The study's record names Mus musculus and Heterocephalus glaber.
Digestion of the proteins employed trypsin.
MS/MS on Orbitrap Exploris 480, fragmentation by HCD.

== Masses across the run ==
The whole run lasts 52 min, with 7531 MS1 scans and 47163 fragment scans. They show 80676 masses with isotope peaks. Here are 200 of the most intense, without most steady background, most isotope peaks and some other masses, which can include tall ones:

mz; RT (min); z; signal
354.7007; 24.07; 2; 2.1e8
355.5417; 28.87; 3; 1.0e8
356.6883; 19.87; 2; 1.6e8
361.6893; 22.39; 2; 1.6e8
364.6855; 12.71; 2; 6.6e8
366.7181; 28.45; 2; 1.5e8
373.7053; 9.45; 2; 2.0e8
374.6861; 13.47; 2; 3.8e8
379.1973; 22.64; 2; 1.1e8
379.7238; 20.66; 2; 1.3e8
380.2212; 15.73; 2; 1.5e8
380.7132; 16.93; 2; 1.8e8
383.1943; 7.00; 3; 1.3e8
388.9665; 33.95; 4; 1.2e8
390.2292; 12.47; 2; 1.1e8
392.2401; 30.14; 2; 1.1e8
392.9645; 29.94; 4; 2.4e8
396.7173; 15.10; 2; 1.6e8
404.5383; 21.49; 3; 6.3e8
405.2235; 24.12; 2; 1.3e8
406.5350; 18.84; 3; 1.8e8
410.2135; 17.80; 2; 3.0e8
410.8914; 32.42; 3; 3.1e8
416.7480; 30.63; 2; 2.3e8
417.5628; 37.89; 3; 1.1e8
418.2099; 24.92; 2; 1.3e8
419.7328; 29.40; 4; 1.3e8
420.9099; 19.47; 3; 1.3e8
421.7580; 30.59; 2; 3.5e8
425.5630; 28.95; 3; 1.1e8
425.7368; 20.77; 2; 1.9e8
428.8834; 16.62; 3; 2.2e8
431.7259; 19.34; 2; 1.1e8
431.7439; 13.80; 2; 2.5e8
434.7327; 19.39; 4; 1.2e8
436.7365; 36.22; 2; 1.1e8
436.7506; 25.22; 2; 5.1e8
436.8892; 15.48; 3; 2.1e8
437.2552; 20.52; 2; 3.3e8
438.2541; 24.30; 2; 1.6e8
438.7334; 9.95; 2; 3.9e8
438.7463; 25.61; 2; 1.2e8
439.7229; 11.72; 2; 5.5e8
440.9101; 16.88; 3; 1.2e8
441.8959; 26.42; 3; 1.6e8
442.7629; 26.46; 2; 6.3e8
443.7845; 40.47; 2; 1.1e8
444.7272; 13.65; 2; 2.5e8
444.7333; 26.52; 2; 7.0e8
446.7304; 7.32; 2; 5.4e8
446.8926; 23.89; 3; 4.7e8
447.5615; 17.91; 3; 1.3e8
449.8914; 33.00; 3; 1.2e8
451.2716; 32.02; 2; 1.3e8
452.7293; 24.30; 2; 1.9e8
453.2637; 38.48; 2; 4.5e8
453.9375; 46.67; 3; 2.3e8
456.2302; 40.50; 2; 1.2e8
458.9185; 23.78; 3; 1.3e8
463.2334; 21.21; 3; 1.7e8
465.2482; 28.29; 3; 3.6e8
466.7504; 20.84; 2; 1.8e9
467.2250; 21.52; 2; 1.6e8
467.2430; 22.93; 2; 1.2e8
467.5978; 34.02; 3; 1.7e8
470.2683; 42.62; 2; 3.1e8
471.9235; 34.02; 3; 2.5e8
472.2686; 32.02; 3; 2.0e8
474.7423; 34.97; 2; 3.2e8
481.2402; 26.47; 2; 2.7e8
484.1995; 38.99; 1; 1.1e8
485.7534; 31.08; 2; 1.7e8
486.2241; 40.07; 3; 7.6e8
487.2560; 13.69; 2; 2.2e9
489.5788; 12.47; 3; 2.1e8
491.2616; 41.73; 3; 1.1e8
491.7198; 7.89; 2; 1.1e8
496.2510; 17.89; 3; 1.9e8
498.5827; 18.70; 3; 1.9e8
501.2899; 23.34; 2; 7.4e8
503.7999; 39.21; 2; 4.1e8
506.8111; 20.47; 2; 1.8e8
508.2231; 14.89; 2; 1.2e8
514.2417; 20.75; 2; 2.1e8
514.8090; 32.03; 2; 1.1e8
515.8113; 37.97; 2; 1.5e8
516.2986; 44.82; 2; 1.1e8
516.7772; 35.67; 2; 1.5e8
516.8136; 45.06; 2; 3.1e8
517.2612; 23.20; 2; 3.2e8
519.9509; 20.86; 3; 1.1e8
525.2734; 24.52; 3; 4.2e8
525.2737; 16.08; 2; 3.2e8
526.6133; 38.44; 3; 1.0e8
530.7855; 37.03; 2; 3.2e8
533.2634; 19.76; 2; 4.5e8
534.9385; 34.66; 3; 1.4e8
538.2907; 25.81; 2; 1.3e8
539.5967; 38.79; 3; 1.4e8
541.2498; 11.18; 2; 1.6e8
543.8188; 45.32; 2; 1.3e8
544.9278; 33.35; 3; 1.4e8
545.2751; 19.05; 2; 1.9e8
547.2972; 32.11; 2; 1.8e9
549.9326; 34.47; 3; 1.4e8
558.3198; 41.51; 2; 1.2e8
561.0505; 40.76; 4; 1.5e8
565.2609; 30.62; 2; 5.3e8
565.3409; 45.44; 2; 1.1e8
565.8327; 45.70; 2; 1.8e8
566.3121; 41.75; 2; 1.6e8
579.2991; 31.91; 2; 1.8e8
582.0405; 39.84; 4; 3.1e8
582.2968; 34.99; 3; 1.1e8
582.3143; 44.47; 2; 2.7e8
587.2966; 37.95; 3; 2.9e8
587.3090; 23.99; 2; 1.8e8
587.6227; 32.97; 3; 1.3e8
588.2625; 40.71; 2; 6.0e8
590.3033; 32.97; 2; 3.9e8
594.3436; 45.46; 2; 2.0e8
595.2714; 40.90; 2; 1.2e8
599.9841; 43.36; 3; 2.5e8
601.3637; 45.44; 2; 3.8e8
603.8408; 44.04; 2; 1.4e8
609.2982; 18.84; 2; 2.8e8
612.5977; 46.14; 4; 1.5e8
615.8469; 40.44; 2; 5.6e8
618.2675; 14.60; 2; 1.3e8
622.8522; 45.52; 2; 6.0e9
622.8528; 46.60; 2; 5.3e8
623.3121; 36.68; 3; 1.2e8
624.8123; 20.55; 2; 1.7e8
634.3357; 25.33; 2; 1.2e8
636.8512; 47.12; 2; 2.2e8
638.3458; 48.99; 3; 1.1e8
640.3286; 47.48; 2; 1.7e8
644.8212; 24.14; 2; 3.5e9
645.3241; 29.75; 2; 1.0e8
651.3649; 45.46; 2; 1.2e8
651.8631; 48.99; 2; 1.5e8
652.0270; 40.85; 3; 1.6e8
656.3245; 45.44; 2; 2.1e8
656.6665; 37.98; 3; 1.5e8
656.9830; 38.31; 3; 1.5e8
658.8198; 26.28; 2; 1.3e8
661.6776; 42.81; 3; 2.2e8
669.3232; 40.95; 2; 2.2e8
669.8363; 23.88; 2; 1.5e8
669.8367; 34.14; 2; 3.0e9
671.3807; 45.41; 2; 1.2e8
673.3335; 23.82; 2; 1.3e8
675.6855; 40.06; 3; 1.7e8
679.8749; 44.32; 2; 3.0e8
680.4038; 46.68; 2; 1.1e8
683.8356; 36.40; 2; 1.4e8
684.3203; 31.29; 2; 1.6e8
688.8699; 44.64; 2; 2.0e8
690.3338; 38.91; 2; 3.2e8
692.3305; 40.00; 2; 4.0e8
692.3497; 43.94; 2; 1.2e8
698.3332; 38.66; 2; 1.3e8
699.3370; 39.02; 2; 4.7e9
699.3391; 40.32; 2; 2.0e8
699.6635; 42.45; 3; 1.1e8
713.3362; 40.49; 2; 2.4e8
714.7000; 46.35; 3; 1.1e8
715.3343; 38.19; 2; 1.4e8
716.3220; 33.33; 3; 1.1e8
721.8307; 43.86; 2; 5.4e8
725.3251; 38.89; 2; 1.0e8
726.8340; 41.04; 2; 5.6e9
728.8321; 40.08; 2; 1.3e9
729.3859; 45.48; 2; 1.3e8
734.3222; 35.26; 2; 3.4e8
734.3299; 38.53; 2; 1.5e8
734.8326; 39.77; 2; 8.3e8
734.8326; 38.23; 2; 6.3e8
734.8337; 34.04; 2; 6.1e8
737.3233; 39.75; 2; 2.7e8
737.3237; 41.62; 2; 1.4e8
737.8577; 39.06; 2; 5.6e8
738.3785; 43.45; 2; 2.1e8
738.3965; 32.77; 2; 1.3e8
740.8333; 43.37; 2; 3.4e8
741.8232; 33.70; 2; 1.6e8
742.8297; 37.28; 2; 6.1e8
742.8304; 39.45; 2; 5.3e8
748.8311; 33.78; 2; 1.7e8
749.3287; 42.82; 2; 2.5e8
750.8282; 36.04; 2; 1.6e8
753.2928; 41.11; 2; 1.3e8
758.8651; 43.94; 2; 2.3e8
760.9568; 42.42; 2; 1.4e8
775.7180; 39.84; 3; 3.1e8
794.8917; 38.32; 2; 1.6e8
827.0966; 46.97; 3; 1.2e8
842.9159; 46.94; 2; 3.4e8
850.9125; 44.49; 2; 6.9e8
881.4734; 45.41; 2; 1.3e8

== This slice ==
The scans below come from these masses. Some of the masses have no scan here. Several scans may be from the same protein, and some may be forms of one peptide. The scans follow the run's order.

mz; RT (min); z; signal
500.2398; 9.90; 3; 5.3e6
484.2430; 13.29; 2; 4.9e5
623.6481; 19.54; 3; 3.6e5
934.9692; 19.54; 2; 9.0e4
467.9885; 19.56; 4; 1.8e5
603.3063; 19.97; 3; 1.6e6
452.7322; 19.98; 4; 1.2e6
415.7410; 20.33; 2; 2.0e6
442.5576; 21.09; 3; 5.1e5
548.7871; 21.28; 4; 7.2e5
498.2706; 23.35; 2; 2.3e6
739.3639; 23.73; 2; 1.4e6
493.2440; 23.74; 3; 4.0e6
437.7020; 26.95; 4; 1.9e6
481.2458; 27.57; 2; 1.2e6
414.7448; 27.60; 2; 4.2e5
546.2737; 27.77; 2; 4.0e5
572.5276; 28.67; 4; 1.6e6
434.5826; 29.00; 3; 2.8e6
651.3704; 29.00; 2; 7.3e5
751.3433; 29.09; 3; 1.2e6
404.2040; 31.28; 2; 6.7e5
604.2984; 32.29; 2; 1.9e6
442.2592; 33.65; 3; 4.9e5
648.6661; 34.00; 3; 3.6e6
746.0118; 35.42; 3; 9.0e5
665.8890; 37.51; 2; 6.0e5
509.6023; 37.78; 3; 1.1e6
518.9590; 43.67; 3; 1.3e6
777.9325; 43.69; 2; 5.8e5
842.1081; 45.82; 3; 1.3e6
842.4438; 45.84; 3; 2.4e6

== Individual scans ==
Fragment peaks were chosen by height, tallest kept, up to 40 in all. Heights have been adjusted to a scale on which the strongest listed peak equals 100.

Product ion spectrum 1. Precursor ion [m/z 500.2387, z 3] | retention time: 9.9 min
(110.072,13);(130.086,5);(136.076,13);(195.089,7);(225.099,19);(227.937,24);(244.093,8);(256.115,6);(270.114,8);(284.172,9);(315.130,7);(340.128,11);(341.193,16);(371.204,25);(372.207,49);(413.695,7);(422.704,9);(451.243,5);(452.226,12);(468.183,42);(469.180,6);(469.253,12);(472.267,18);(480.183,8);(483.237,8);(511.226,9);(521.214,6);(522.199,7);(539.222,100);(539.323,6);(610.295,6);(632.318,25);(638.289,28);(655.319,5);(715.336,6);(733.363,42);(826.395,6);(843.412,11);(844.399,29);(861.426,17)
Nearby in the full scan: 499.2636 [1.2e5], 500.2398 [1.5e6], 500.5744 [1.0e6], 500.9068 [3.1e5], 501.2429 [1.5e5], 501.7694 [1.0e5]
Proposed sequence: SHDQAVQTYQGHK
Match confidence: very high, 99%
Fragment annotation: 110.072 is immonium H; 130.086 is y1-NH3; 136.076 is immonium Y; 195.089 is internal GH; 225.099 is b2; 244.093 is internal DQ; 270.114 is b5 2+; 284.172 is y2; 315.130 is internal DQA; 340.128 is b3; 341.193 is y3; 422.704 is y7-NH3 2+; 451.243 is y4-H2O; 452.226 is y4-NH3; 468.183 is b4; 469.253 is y4; 511.226 is a5; 521.214 is b5-H2O; 522.199 is b5-NH3; 539.222 is b5; 610.295 is a6; 632.318 is y5; 638.289 is b6; 733.363 is y6; 843.412 is y7-H2O; 844.399 is y7-NH3; 861.426 is y7

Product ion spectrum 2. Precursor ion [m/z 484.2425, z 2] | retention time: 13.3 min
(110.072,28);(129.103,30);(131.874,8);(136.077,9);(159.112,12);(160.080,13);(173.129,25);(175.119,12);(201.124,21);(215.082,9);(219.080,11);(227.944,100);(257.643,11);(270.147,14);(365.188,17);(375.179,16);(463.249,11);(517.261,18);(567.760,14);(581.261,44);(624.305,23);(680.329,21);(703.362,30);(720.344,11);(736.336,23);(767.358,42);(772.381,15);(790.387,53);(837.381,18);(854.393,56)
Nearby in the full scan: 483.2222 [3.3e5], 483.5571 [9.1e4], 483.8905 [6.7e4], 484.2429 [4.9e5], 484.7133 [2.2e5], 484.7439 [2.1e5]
Proposed sequence: ISSVSEAM(ox)K
Match confidence: very high, 99%
Fragment annotation: 129.103 is y1-H2O; 173.129 is a2; 201.124 is b2; 270.147 is b3-H2O; 365.188 is y3; 375.179 is y7-H2O 2+; 517.261 is y5-CH4SO; 581.261 is y5; 680.329 is y6; 703.362 is y7-CH4SO; 767.358 is y7; 854.393 is y8

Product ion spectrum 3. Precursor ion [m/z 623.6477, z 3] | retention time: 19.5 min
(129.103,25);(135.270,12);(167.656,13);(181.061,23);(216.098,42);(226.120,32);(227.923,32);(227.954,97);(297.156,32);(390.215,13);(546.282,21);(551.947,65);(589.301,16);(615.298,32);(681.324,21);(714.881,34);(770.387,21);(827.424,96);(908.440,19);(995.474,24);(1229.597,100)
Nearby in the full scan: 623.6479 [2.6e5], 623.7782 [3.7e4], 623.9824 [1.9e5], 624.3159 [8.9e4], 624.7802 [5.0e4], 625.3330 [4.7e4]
Proposed sequence: SQPQAKPHSGAVEETFR
Match confidence: high, 90%
Fragment annotation: 216.098 is b2; 226.120 is internal QP; 297.156 is internal PQA; 551.947 is y15 3+; 615.298 is y11 2+; 681.324 is y5; 770.387 is y14-NH3 2+; 827.424 is y15 2+; 908.440 is y8; 995.474 is y9; 1229.597 is y11

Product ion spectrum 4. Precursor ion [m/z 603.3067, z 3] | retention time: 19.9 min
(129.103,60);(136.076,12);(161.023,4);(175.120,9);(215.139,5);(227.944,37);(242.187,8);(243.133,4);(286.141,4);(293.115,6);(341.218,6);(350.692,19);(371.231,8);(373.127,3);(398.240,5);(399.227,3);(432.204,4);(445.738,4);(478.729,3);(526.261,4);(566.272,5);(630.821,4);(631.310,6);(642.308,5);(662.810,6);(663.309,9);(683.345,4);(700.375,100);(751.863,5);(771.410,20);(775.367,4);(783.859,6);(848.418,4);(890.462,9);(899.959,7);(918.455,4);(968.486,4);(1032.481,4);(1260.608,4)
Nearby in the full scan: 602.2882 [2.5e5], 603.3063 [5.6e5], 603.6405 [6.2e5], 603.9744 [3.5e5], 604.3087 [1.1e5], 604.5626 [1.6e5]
Proposed sequence: LKEIYENM(ox)APGENKR
Match confidence: very high, 99%
Fragment annotation: 136.076 is immonium Y; 175.120 is y1; 215.139 is internal EI-CO; 242.187 is b2; 243.133 is internal EI; 293.115 is internal YE; 350.692 is y6 2+; 371.231 is b3; 445.738 is b7 2+; 526.261 is internal PGENK; 662.810 is y11 2+; 663.309 is y11 2+ isotope; 683.345 is y6-NH3; 700.375 is y6; 751.863 is y13-CH4SO 2+; 771.410 is y7; 783.859 is y13 2+; 890.462 is b7; 918.455 is y8; 1032.481 is y9; 1260.608 is y11-CH4SO

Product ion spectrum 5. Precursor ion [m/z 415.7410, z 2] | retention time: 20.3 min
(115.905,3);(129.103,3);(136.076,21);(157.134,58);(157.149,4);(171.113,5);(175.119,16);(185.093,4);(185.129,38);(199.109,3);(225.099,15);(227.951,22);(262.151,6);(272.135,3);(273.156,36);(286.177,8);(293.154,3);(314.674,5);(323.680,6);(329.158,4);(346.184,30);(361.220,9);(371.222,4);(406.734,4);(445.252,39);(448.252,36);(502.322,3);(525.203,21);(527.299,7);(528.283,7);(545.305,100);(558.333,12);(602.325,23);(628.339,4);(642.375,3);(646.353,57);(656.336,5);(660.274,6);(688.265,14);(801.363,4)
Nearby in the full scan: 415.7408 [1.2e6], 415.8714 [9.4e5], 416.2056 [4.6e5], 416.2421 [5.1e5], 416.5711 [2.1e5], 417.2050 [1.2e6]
Proposed sequence: no reliable match

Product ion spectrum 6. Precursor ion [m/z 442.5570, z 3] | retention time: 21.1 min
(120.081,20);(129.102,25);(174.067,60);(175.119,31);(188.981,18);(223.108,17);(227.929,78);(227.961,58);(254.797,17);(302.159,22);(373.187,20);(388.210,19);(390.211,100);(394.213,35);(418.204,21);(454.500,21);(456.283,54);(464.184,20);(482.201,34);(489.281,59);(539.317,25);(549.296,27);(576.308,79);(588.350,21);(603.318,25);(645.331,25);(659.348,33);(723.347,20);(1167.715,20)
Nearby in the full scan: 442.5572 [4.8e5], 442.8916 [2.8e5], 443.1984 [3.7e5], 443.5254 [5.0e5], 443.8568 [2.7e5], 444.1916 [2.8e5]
Proposed sequence: KVDLM(ox)M(ox)SVNTR
Match confidence: very high, 99%
Fragment annotation: 175.119 is y1; 302.159 is b5 2+; 373.187 is y3-NH3; 390.211 is y3; 456.283 is b4; 489.281 is y4; 539.317 is b5-CH4SO; 576.308 is y5; 603.318 is b5; 659.348 is y6-CH4SO; 723.347 is y6

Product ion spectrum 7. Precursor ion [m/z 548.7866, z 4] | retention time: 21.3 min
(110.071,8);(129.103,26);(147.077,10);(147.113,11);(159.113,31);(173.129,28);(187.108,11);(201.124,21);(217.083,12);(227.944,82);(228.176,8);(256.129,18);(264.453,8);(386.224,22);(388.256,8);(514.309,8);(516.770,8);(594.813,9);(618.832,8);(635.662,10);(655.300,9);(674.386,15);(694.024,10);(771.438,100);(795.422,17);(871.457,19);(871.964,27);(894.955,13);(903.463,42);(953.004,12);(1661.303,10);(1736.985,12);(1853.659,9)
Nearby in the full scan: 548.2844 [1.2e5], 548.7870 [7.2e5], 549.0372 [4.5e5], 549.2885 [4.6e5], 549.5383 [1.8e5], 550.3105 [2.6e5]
Proposed sequence: ISSVSEAM(ox)KESKQPASQLQK
Match confidence: high, 90%
Fragment annotation: 129.103 is y1-H2O; 147.113 is y1; 159.113 is internal SV-CO; 173.129 is a2; 187.108 is internal SV; 201.124 is b2; 217.083 is internal SE; 256.129 is internal PAS; 386.224 is y7 2+; 388.256 is y3; 635.662 is y17 3+; 674.386 is y6; 771.438 is y7; 795.422 is y14 2+; 871.457 is y16-CH4SO 2+; 871.964 is y16-CH4SO 2+ isotope; 894.955 is y16-NH3 2+; 903.463 is y16 2+; 953.004 is y17 2+

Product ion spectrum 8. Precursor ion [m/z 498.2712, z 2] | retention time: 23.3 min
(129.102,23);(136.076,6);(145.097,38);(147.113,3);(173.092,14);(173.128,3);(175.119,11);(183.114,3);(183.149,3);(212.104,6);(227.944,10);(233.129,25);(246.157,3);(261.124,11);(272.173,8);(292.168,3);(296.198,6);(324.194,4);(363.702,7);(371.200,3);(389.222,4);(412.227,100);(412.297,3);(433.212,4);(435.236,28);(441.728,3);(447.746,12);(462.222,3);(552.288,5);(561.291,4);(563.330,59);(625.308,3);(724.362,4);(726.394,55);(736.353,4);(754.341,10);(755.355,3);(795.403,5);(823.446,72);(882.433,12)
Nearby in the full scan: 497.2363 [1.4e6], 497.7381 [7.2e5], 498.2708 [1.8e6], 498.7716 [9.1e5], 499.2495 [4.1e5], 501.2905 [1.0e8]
Proposed sequence: TAPYKYPR
Match confidence: very high, 99%
Fragment annotation: 136.076 is immonium Y; 145.097 is a2; 173.092 is b2; 175.119 is y1; 233.129 is internal PY-CO; 261.124 is internal PY; 272.173 is y2; 292.168 is internal YK; 363.702 is y5 2+; 389.222 is internal PYK; 412.227 is y6 2+; 433.212 is b4; 435.236 is y3; 447.746 is y7 2+; 563.330 is y4; 724.362 is b6; 726.394 is y5; 823.446 is y6

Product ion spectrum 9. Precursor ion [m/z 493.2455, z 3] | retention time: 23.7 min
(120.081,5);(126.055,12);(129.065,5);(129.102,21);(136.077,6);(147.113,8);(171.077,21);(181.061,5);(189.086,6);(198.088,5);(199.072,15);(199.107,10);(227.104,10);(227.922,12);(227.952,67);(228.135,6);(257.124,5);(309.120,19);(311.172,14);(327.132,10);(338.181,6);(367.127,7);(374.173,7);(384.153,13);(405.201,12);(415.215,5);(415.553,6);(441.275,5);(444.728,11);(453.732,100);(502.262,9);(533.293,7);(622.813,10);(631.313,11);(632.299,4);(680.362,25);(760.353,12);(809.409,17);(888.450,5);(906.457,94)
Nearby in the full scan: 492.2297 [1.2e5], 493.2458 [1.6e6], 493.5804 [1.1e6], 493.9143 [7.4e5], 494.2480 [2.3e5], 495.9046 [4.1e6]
Proposed sequence: ESQGAVPEFKEEK
Match confidence: very high, 99%
Fragment annotation: 120.081 is immonium F; 129.065 is internal GA; 129.102 is y1-H2O; 147.113 is y1; 189.086 is a2; 199.072 is b2-H2O; 199.107 is internal PE-CO; 227.104 is internal PE; 228.135 is internal GAV; 257.124 is internal QGA; 327.132 is b3-H2O; 374.173 is internal PEF; 384.153 is b4-H2O; 405.201 is y3; 444.728 is y7-H2O 2+; 453.732 is y7 2+; 533.293 is y4; 622.813 is y11-NH3 2+; 631.313 is internal PEFKE; 680.362 is y5; 760.353 is internal PEFKEE; 809.409 is y6; 888.450 is y7-H2O; 906.457 is y7

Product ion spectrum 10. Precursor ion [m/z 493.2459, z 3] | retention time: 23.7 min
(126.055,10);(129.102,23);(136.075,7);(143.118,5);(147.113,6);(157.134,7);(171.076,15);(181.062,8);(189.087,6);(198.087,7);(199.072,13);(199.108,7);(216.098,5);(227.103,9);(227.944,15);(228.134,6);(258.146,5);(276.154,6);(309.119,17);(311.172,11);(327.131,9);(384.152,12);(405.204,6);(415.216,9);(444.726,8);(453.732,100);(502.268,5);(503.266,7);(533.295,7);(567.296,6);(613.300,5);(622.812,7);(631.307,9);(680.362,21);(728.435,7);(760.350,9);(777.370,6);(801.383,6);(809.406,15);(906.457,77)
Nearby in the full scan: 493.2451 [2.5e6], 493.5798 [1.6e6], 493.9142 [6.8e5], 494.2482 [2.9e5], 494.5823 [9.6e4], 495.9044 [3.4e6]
Same precursor as scan 9 and at about the same time. Recurring here: scan 9's y1, y4, y5, y6, y7 and y7 2+.
Proposed sequence: ESQGAVPEFKEEK
Match confidence: very high, 99%
Fragment annotation: 129.102 is y1-H2O; 147.113 is y1; 189.087 is a2; 198.087 is internal SQ-H2O; 199.072 is b2-H2O; 199.108 is internal PE-CO; 216.098 is internal SQ; 227.103 is internal PE; 228.134 is internal GAV; 258.146 is y2-H2O; 276.154 is y2; 327.131 is b3-H2O; 384.152 is b4-H2O; 444.726 is y7-H2O 2+; 453.732 is y7 2+; 502.268 is internal PEFK; 503.266 is y8 2+; 533.295 is y4; 567.296 is y10 2+; 622.812 is y11-NH3 2+; 631.307 is internal PEFKE; 680.362 is y5; 760.350 is internal PEFKEE; 809.406 is y6; 906.457 is y7

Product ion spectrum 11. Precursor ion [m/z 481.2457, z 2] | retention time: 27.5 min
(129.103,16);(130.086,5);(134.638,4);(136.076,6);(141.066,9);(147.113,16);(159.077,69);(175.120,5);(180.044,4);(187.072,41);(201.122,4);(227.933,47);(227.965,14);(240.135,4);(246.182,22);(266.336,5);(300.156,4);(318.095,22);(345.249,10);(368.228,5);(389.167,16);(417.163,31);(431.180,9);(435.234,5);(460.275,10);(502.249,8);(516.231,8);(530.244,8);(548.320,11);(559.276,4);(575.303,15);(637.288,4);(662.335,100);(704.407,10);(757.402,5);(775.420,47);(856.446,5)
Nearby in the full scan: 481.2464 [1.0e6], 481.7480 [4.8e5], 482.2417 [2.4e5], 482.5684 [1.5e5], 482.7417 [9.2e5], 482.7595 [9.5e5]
Proposed sequence: DALSDDVVK
Match confidence: very high, 99%
Fragment annotation: 129.103 is y1-H2O; 130.086 is y1-NH3; 147.113 is y1; 159.077 is a2; 187.072 is b2; 201.122 is internal LS; 246.182 is y2; 300.156 is b3; 318.095 is internal SDD; 345.249 is y3; 417.163 is internal SDDV; 431.180 is internal LSDD; 460.275 is y4; 575.303 is y5; 662.335 is y6; 757.402 is y7-H2O; 775.420 is y7

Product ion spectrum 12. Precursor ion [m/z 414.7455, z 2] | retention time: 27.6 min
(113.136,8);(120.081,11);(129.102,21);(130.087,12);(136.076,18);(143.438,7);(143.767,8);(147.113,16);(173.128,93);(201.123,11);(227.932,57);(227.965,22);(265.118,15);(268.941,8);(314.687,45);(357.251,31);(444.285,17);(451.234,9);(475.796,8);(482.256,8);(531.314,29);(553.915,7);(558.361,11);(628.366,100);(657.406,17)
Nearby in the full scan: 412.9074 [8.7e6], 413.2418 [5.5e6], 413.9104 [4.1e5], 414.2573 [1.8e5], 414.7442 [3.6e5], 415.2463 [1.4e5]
Proposed sequence: SIPSSPLK
Match confidence: very high, 99%
Fragment annotation: 129.102 is y1-H2O; 130.087 is y1-NH3; 147.113 is y1; 173.128 is a2; 201.123 is b2; 314.687 is y6 2+; 357.251 is y3; 444.285 is y4; 531.314 is y5; 628.366 is y6

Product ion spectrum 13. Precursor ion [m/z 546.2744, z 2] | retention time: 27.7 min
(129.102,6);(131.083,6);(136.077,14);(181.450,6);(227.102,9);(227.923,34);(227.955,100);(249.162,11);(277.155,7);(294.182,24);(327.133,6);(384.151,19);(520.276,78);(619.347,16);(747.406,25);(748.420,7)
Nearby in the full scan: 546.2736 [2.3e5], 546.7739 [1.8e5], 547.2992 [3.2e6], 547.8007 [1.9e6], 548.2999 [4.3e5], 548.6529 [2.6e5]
Proposed sequence: ESQGAVPEFK
Match confidence: high, 90%
Fragment annotation: 129.102 is y1-H2O; 227.102 is internal PE; 277.155 is y2-NH3; 294.182 is y2; 327.133 is b3-H2O; 384.151 is b4-H2O; 520.276 is y4; 619.347 is y5; 747.406 is y7

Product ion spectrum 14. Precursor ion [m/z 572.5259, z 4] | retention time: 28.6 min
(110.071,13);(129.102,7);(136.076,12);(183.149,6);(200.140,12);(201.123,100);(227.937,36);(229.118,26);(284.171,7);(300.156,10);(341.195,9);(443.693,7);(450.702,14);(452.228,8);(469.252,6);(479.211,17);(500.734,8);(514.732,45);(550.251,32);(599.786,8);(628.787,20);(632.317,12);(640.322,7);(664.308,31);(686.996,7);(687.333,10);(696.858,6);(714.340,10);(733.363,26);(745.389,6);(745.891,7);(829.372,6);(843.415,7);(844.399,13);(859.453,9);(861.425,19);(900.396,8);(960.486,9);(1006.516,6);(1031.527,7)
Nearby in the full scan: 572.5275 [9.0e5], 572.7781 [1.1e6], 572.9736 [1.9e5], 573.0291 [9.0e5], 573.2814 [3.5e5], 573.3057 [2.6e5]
Relative to scan 1, the neutral mass is about 788.38 Da heavier. Shared peaks include that scan's y2, y3, y4, y5, y6 and y7. Moved by the same mass, divided by the ion's charge: that scan's b5 2+ to 664.308 (b12 2+ here).
Proposed sequence: DLAAFDRSHDQAVQTYQGHK
Match confidence: very high, 99%
Fragment annotation: 110.071 is immonium H; 129.102 is y1-H2O; 136.076 is immonium Y; 201.123 is a2; 229.118 is b2; 284.171 is y2; 300.156 is b3; 341.195 is y3; 452.228 is y4-NH3; 469.252 is y4; 628.787 is b11 2+; 632.317 is y5; 664.308 is b12 2+; 686.996 is y18 3+; 687.333 is y18 3+ isotope; 714.340 is b19 3+; 733.363 is y6; 843.415 is y7-H2O; 844.399 is y7-NH3; 861.425 is y7; 960.486 is y8; 1031.527 is y9

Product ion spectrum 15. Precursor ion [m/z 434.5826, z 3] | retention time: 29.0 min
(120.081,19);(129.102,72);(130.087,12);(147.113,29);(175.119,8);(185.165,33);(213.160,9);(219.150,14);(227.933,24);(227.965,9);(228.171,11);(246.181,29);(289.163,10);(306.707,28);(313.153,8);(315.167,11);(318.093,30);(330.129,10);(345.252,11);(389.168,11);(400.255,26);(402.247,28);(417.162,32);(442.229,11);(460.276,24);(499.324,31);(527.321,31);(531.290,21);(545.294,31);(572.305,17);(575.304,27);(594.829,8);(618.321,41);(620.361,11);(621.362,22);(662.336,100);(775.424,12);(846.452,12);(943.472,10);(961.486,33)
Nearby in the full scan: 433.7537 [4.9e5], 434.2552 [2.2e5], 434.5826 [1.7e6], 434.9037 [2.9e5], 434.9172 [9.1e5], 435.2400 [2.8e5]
Against scan 11, the neutral mass is about 340.25 Da heavier. The peaks in common include that scan's y1, y2, y3, y4, y5, y6 and y7. Moved by the same mass: scan 11's b2 to 527.321 (b5 here).
Proposed sequence: IVKDALSDDVVK
Match confidence: very high, 99%
Fragment annotation: 129.102 is y1-H2O; 130.087 is y1-NH3; 147.113 is y1; 185.165 is a2; 213.160 is b2; 228.171 is y2-H2O; 246.181 is y2; 315.167 is internal KDA; 318.093 is internal SDD; 330.129 is internal DDV; 345.252 is y3; 417.162 is internal SDDV; 460.276 is y4; 499.324 is a5; 527.321 is b5; 545.294 is y10 2+; 575.304 is y5; 594.829 is y11 2+; 662.336 is y6; 775.424 is y7; 846.452 is y8; 943.472 is y9-H2O; 961.486 is y9

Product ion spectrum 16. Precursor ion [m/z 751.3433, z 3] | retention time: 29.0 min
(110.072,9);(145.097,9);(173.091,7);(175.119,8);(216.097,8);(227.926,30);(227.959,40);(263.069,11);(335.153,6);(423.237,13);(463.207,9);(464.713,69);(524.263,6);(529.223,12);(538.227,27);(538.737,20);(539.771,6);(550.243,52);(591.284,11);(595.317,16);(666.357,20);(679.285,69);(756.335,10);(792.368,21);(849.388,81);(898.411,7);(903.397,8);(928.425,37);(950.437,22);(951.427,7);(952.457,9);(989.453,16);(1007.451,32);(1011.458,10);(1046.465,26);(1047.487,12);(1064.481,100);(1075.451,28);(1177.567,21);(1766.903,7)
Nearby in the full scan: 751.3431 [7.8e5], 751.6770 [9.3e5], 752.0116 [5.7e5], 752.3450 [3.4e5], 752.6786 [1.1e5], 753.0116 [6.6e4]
Proposed sequence: TAIHTAAM(ox)DM(ox)LGGTGIESQC(cam)R
Match confidence: very high, 99%
Fragment annotation: 110.072 is immonium H; 145.097 is a2; 173.091 is b2; 175.119 is y1; 216.097 is internal SQ; 263.069 is internal M(ox)D; 335.153 is y2; 423.237 is b4; 463.207 is y3; 464.713 is b9 2+; 529.223 is b10-H2O 2+; 538.227 is b10 2+; 550.243 is y4; 595.317 is b6; 666.357 is b7; 679.285 is y5; 792.368 is y6; 849.388 is y7; 928.425 is b9; 950.437 is y8; 989.453 is y9-H2O; 1007.451 is y9; 1011.458 is b10-CH4SO; 1046.465 is y10-H2O; 1064.481 is y10; 1075.451 is b10; 1177.567 is y11

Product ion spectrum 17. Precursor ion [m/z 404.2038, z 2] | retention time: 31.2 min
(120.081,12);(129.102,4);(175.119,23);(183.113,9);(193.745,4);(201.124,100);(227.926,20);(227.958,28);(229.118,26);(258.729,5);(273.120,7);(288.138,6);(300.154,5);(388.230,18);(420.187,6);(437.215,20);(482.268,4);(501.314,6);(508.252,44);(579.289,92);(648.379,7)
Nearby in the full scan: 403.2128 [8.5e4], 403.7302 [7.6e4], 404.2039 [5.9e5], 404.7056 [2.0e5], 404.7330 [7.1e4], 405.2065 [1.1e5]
Proposed sequence: DLAAFDR
Match confidence: very high, 98%
Fragment annotation: 120.081 is immonium F; 175.119 is y1; 201.124 is a2; 229.118 is b2; 273.120 is y2-NH3; 300.154 is b3; 420.187 is y3-NH3; 437.215 is y3; 508.252 is y4; 579.289 is y5

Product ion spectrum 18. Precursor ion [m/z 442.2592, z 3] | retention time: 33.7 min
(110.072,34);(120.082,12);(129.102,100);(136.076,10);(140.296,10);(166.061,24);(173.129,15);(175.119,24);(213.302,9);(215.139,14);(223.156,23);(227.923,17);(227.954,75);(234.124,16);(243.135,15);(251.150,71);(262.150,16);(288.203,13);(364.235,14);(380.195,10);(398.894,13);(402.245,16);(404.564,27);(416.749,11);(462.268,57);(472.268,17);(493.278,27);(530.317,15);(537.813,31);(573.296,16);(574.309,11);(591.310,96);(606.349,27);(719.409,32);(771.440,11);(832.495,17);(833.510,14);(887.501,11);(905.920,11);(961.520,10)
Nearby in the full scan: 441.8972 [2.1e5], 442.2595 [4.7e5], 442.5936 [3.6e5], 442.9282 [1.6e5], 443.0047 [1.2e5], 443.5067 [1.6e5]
Proposed sequence: LHLELKESLSR
Match confidence: very high, 99%
Fragment annotation: 110.072 is immonium H; 175.119 is y1; 215.139 is internal LE-CO; 223.156 is a2; 243.135 is internal LE; 251.150 is b2; 262.150 is y2; 364.235 is b3; 380.195 is internal HLE; 404.564 is y10 3+; 416.749 is y7 2+; 462.268 is y4; 472.268 is y8-H2O 2+; 493.278 is b4; 537.813 is y9 2+; 573.296 is y5-H2O; 591.310 is y5; 719.409 is y6; 832.495 is y7; 961.520 is y8

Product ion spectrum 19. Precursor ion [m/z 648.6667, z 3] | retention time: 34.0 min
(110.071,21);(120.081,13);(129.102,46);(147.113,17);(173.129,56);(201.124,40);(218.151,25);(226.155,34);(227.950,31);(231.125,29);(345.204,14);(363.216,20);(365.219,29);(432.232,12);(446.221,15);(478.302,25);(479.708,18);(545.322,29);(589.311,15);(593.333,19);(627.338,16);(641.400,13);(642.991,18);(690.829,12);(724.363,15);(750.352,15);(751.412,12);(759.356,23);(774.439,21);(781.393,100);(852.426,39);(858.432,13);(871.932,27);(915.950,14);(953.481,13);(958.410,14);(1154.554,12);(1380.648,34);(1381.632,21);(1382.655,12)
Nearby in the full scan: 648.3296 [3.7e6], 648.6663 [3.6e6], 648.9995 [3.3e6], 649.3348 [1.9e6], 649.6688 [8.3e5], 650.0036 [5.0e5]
Proposed sequence: LSPKHPESNTAGMDIFAK isolated at M+1
Match confidence: high, 90%
Fragment annotation: 110.071 is immonium H; 120.081 is immonium F; 129.102 is y1-H2O; 147.113 is y1; 173.129 is a2; 201.124 is b2; 218.151 is y2; 226.155 is internal PK; 363.216 is internal PKH; 365.219 is y3; 478.302 is y4; 545.322 is b5-H2O; 589.311 is internal PKHPE; 593.333 is y5; 690.829 is y13 2+; 724.363 is y6; 750.352 is y14-H2O 2+; 759.356 is y14 2+; 781.393 is y7; 852.426 is y8; 871.932 is y16 2+; 953.481 is y9; 1154.554 is y11; 1380.648 is y13

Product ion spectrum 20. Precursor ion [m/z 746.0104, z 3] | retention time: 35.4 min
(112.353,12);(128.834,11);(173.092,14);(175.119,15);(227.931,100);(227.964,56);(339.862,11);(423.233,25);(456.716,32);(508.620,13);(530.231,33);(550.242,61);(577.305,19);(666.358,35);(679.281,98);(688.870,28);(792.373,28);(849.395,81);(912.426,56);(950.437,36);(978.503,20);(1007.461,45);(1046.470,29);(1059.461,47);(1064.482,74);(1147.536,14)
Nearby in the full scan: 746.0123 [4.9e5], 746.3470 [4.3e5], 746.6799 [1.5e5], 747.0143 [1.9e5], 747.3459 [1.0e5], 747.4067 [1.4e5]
Relative to scan 16, the neutral mass is about 16.00 Da lighter. Shared peaks include scan 16's y1, y4, y5, y6, y7, y8, y9 and y10. Shifted by that mass, divided by the ion's charge: that scan's b9 to 912.426, b9 2+ to 456.716, b10 to 1059.461, b10 2+ to 530.231.
Proposed sequence: TAIHTAAMDM(ox)LGGTGIESQC(cam)R
Match confidence: very high, 98%
Fragment annotation: 173.092 is b2; 175.119 is y1; 423.233 is b4; 456.716 is b9 2+; 530.231 is b10 2+; 550.242 is y4; 577.305 is b6-H2O; 666.358 is b7; 679.281 is y5; 792.373 is y6; 849.395 is y7; 912.426 is b9; 950.437 is y8; 1007.461 is y9; 1046.470 is y10-H2O; 1059.461 is b10; 1064.482 is y10

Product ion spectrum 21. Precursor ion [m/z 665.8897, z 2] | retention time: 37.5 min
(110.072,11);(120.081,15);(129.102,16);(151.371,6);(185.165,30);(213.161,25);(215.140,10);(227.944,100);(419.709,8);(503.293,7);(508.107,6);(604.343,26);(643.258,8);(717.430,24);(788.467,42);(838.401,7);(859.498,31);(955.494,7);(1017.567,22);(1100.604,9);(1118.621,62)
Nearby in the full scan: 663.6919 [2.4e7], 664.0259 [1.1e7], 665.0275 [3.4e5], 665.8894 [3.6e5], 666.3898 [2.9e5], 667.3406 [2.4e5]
Proposed sequence: VLTGTAALTIQSR
Match confidence: very high, 99%
Fragment annotation: 185.165 is a2; 213.161 is b2; 215.140 is internal LT; 503.293 is y4; 604.343 is y5; 717.430 is y6; 788.467 is y7; 859.498 is y8; 1017.567 is y10; 1100.604 is y11-H2O; 1118.621 is y11

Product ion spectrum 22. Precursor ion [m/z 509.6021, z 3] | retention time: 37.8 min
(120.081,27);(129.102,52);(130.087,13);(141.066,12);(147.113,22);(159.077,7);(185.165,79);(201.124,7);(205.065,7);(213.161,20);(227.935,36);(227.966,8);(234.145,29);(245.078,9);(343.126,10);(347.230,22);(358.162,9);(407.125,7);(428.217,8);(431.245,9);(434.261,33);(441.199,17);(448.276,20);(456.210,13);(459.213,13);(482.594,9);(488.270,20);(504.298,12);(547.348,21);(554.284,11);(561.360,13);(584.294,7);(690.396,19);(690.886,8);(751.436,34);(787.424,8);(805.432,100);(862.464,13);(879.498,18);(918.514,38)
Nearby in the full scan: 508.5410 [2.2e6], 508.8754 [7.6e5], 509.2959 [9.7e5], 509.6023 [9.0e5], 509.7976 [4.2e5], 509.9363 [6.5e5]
Proposed sequence: M(ox)GSDLKQGFISSLK
Match confidence: very high, 99%
Fragment annotation: 120.081 is immonium F; 129.102 is y1-H2O; 130.087 is y1-NH3; 141.066 is b2-CH4SO; 147.113 is y1; 205.065 is b2; 343.126 is b4-CH4SO; 347.230 is y3; 407.125 is b4; 431.245 is y8-H2O 2+; 434.261 is y4; 456.210 is b5-CH4SO; 488.270 is parent-CH4SO 3+; 504.298 is y9 2+; 547.348 is y5; 751.436 is y7; 862.464 is y8-NH3; 879.498 is y8
Likely co-fragmented peptide: VLDELTLSK (2+, m/z 509.30): 213.161 is b2; 234.145 is y2; 448.276 is y4; 561.360 is y5; 805.432 is y7; 918.514 is y8

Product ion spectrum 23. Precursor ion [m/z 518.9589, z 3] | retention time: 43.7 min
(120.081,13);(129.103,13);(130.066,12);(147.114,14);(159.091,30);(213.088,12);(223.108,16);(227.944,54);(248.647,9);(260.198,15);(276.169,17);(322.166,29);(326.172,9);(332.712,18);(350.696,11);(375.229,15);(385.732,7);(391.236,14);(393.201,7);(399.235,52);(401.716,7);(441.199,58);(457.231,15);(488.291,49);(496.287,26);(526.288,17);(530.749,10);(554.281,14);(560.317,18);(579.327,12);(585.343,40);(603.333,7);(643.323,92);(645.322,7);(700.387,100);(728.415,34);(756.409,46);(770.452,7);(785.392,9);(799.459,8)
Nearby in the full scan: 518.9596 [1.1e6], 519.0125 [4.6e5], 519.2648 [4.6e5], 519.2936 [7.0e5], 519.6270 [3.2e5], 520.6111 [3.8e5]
Proposed sequence: RLEPM(ox)IVPDLDLK
Match confidence: very high, 99%
Fragment annotation: 129.103 is y1-H2O; 147.114 is y1; 213.088 is internal PD; 248.647 is b4 2+; 260.198 is y2; 322.166 is b5 2+; 326.172 is internal PDL; 350.696 is y6 2+; 375.229 is y3; 399.235 is b3; 441.199 is internal PDLD; 457.231 is internal DLDL; 496.287 is b4; 554.281 is internal PDLDL; 579.327 is b5-CH4SO; 603.333 is y5; 643.323 is b5; 700.387 is y6; 728.415 is a6; 756.409 is b6; 799.459 is y7

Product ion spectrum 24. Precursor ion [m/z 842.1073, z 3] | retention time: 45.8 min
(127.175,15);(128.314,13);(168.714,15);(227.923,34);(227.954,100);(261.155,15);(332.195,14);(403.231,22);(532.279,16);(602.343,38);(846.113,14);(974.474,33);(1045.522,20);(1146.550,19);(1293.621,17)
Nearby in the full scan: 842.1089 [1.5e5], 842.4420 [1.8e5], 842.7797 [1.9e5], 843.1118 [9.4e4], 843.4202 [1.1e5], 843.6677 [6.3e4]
Proposed sequence: TAQSHPKLPGTIFTAAEEIEAAGGK
Match confidence: high, 90%
Fragment annotation: 261.155 is y3; 332.195 is y4; 403.231 is y5; 532.279 is y6; 974.474 is y10; 1045.522 is y11; 1146.550 is y12; 1293.621 is y13

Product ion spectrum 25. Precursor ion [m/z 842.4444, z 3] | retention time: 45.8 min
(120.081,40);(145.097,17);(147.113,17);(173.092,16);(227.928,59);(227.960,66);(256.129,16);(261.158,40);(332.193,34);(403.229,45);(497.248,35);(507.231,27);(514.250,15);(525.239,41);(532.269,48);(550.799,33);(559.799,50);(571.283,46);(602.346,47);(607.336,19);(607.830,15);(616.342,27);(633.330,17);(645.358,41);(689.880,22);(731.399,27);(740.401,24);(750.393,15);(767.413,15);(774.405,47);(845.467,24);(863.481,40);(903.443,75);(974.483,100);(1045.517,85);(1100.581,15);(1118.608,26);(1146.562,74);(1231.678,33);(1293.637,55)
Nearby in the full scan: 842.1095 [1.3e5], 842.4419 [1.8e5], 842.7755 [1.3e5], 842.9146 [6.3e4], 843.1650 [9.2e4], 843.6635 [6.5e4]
Proposed sequence: TAQSHPKLPGTIFTAAEEIEAAGGK isolated at M+1
Match confidence: very high, 99%
Fragment annotation: 120.081 is immonium F; 145.097 is a2; 147.113 is y1; 173.092 is b2; 256.129 is internal PGT; 261.158 is y3; 332.193 is y4; 403.229 is y5; 497.248 is a5; 507.231 is b5-H2O; 514.250 is y11-H2O 2+; 525.239 is b5; 532.269 is y6; 550.799 is b11-H2O 2+; 559.799 is b11 2+; 607.336 is b12-H2O 2+; 607.830 is b12-NH3 2+; 616.342 is b12 2+; 645.358 is y7; 689.880 is b13 2+; 731.399 is b14-H2O 2+; 740.401 is b14 2+; 750.393 is b7; 767.413 is b15-NH3 2+; 774.405 is y8; 845.467 is b8-H2O; 863.481 is b8; 903.443 is y9; 974.483 is y10; 1045.517 is y11; 1100.581 is b11-H2O; 1118.608 is b11; 1146.562 is y12; 1231.678 is b12; 1293.637 is y13

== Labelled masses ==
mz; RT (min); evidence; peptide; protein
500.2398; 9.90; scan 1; SHDQAVQTYQGHK; LTA4H
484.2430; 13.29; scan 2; ISSVSEAM(ox)K; Immt
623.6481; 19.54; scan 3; SQPQAKPHSGAVEETFR; Hsdl2
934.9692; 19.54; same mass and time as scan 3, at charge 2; SQPQAKPHSGAVEETFR; Hsdl2
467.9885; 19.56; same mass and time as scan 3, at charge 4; SQPQAKPHSGAVEETFR; Hsdl2
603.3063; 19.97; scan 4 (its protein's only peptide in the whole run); LKEIYENM(ox)APGENKR; 26S proteasome non-ATPase regulatory subunit 2 (G5BTC4) (rests on one peptide)
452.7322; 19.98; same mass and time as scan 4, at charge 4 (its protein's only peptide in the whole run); LKEIYENM(ox)APGENKR; 26S proteasome non-ATPase regulatory subunit 2 (G5BTC4) (rests on one peptide)
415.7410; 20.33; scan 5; unlabelled; -
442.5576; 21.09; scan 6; KVDLM(ox)M(ox)SVNTR; Hsdl2
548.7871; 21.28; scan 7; ISSVSEAM(ox)KESKQPASQLQK; Immt
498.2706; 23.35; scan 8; TAPYKYPR; Acsm2 (or a close relative)
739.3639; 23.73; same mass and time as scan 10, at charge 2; ESQGAVPEFKEEK; Hsdl2
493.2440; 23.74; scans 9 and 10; ESQGAVPEFKEEK; Hsdl2
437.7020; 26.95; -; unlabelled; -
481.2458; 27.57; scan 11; DALSDDVVK; Hsdl2
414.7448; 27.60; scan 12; SIPSSPLK; Immt
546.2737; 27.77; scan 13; ESQGAVPEFK; Hsdl2
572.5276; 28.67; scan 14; DLAAFDRSHDQAVQTYQGHK; LTA4H
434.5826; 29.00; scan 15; IVKDALSDDVVK; Hsdl2
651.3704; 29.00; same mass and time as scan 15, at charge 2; IVKDALSDDVVK; Hsdl2
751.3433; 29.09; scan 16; TAIHTAAM(ox)DM(ox)LGGTGIESQC(cam)R; Hsdl2
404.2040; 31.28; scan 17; DLAAFDR; LTA4H
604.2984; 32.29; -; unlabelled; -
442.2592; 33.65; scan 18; LHLELKESLSR; Sec23ip
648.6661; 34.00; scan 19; LSPKHPESNTAGMDIFAK isolated at M+1; Clic4
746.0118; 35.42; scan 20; TAIHTAAMDM(ox)LGGTGIESQC(cam)R; Hsdl2
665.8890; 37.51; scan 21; VLTGTAALTIQSR; LTA4H
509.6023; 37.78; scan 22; M(ox)GSDLKQGFISSLK; Sec23ip
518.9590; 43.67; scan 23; RLEPM(ox)IVPDLDLK; Sec23ip
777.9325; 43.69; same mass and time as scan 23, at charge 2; RLEPM(ox)IVPDLDLK; Sec23ip
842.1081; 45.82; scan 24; TAQSHPKLPGTIFTAAEEIEAAGGK; Hsdl2
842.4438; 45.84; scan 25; TAQSHPKLPGTIFTAAEEIEAAGGK isolated at M+1; Hsdl2

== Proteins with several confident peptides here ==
- Scans 1, 14, 17 and 21: 4 peptides of Leukotriene A(4) hydrolase (LTA4H, G5C0S8, Heterocephalus glaber). These scans cover residues 34-46 and 574-593 of its 611 residues.
- Scans 2, 7 and 12: 3 peptides of MICOS complex subunit MIC60 (Immt, A0AAX6P6M9, Heterocephalus glaber). These scans cover residues 115-142 of its 692 residues.
- Scans 3, 6, 9, 10, 11, 13, 15, 16, 20, 24 and 25: 8 peptides of Hydroxysteroid dehydrogenase-like protein 2 (Hsdl2, G5BWR7, Heterocephalus glaber). These scans cover residues 43-67, 117-127, 199-219 and 286-327 of its 418 residues.
- Scans 18, 22 and 23: 3 peptides of SEC23-interacting protein (Sec23ip, A0AAX6NX11, Heterocephalus glaber). These scans cover residues 832-844 and 857-881 of its 1002 residues.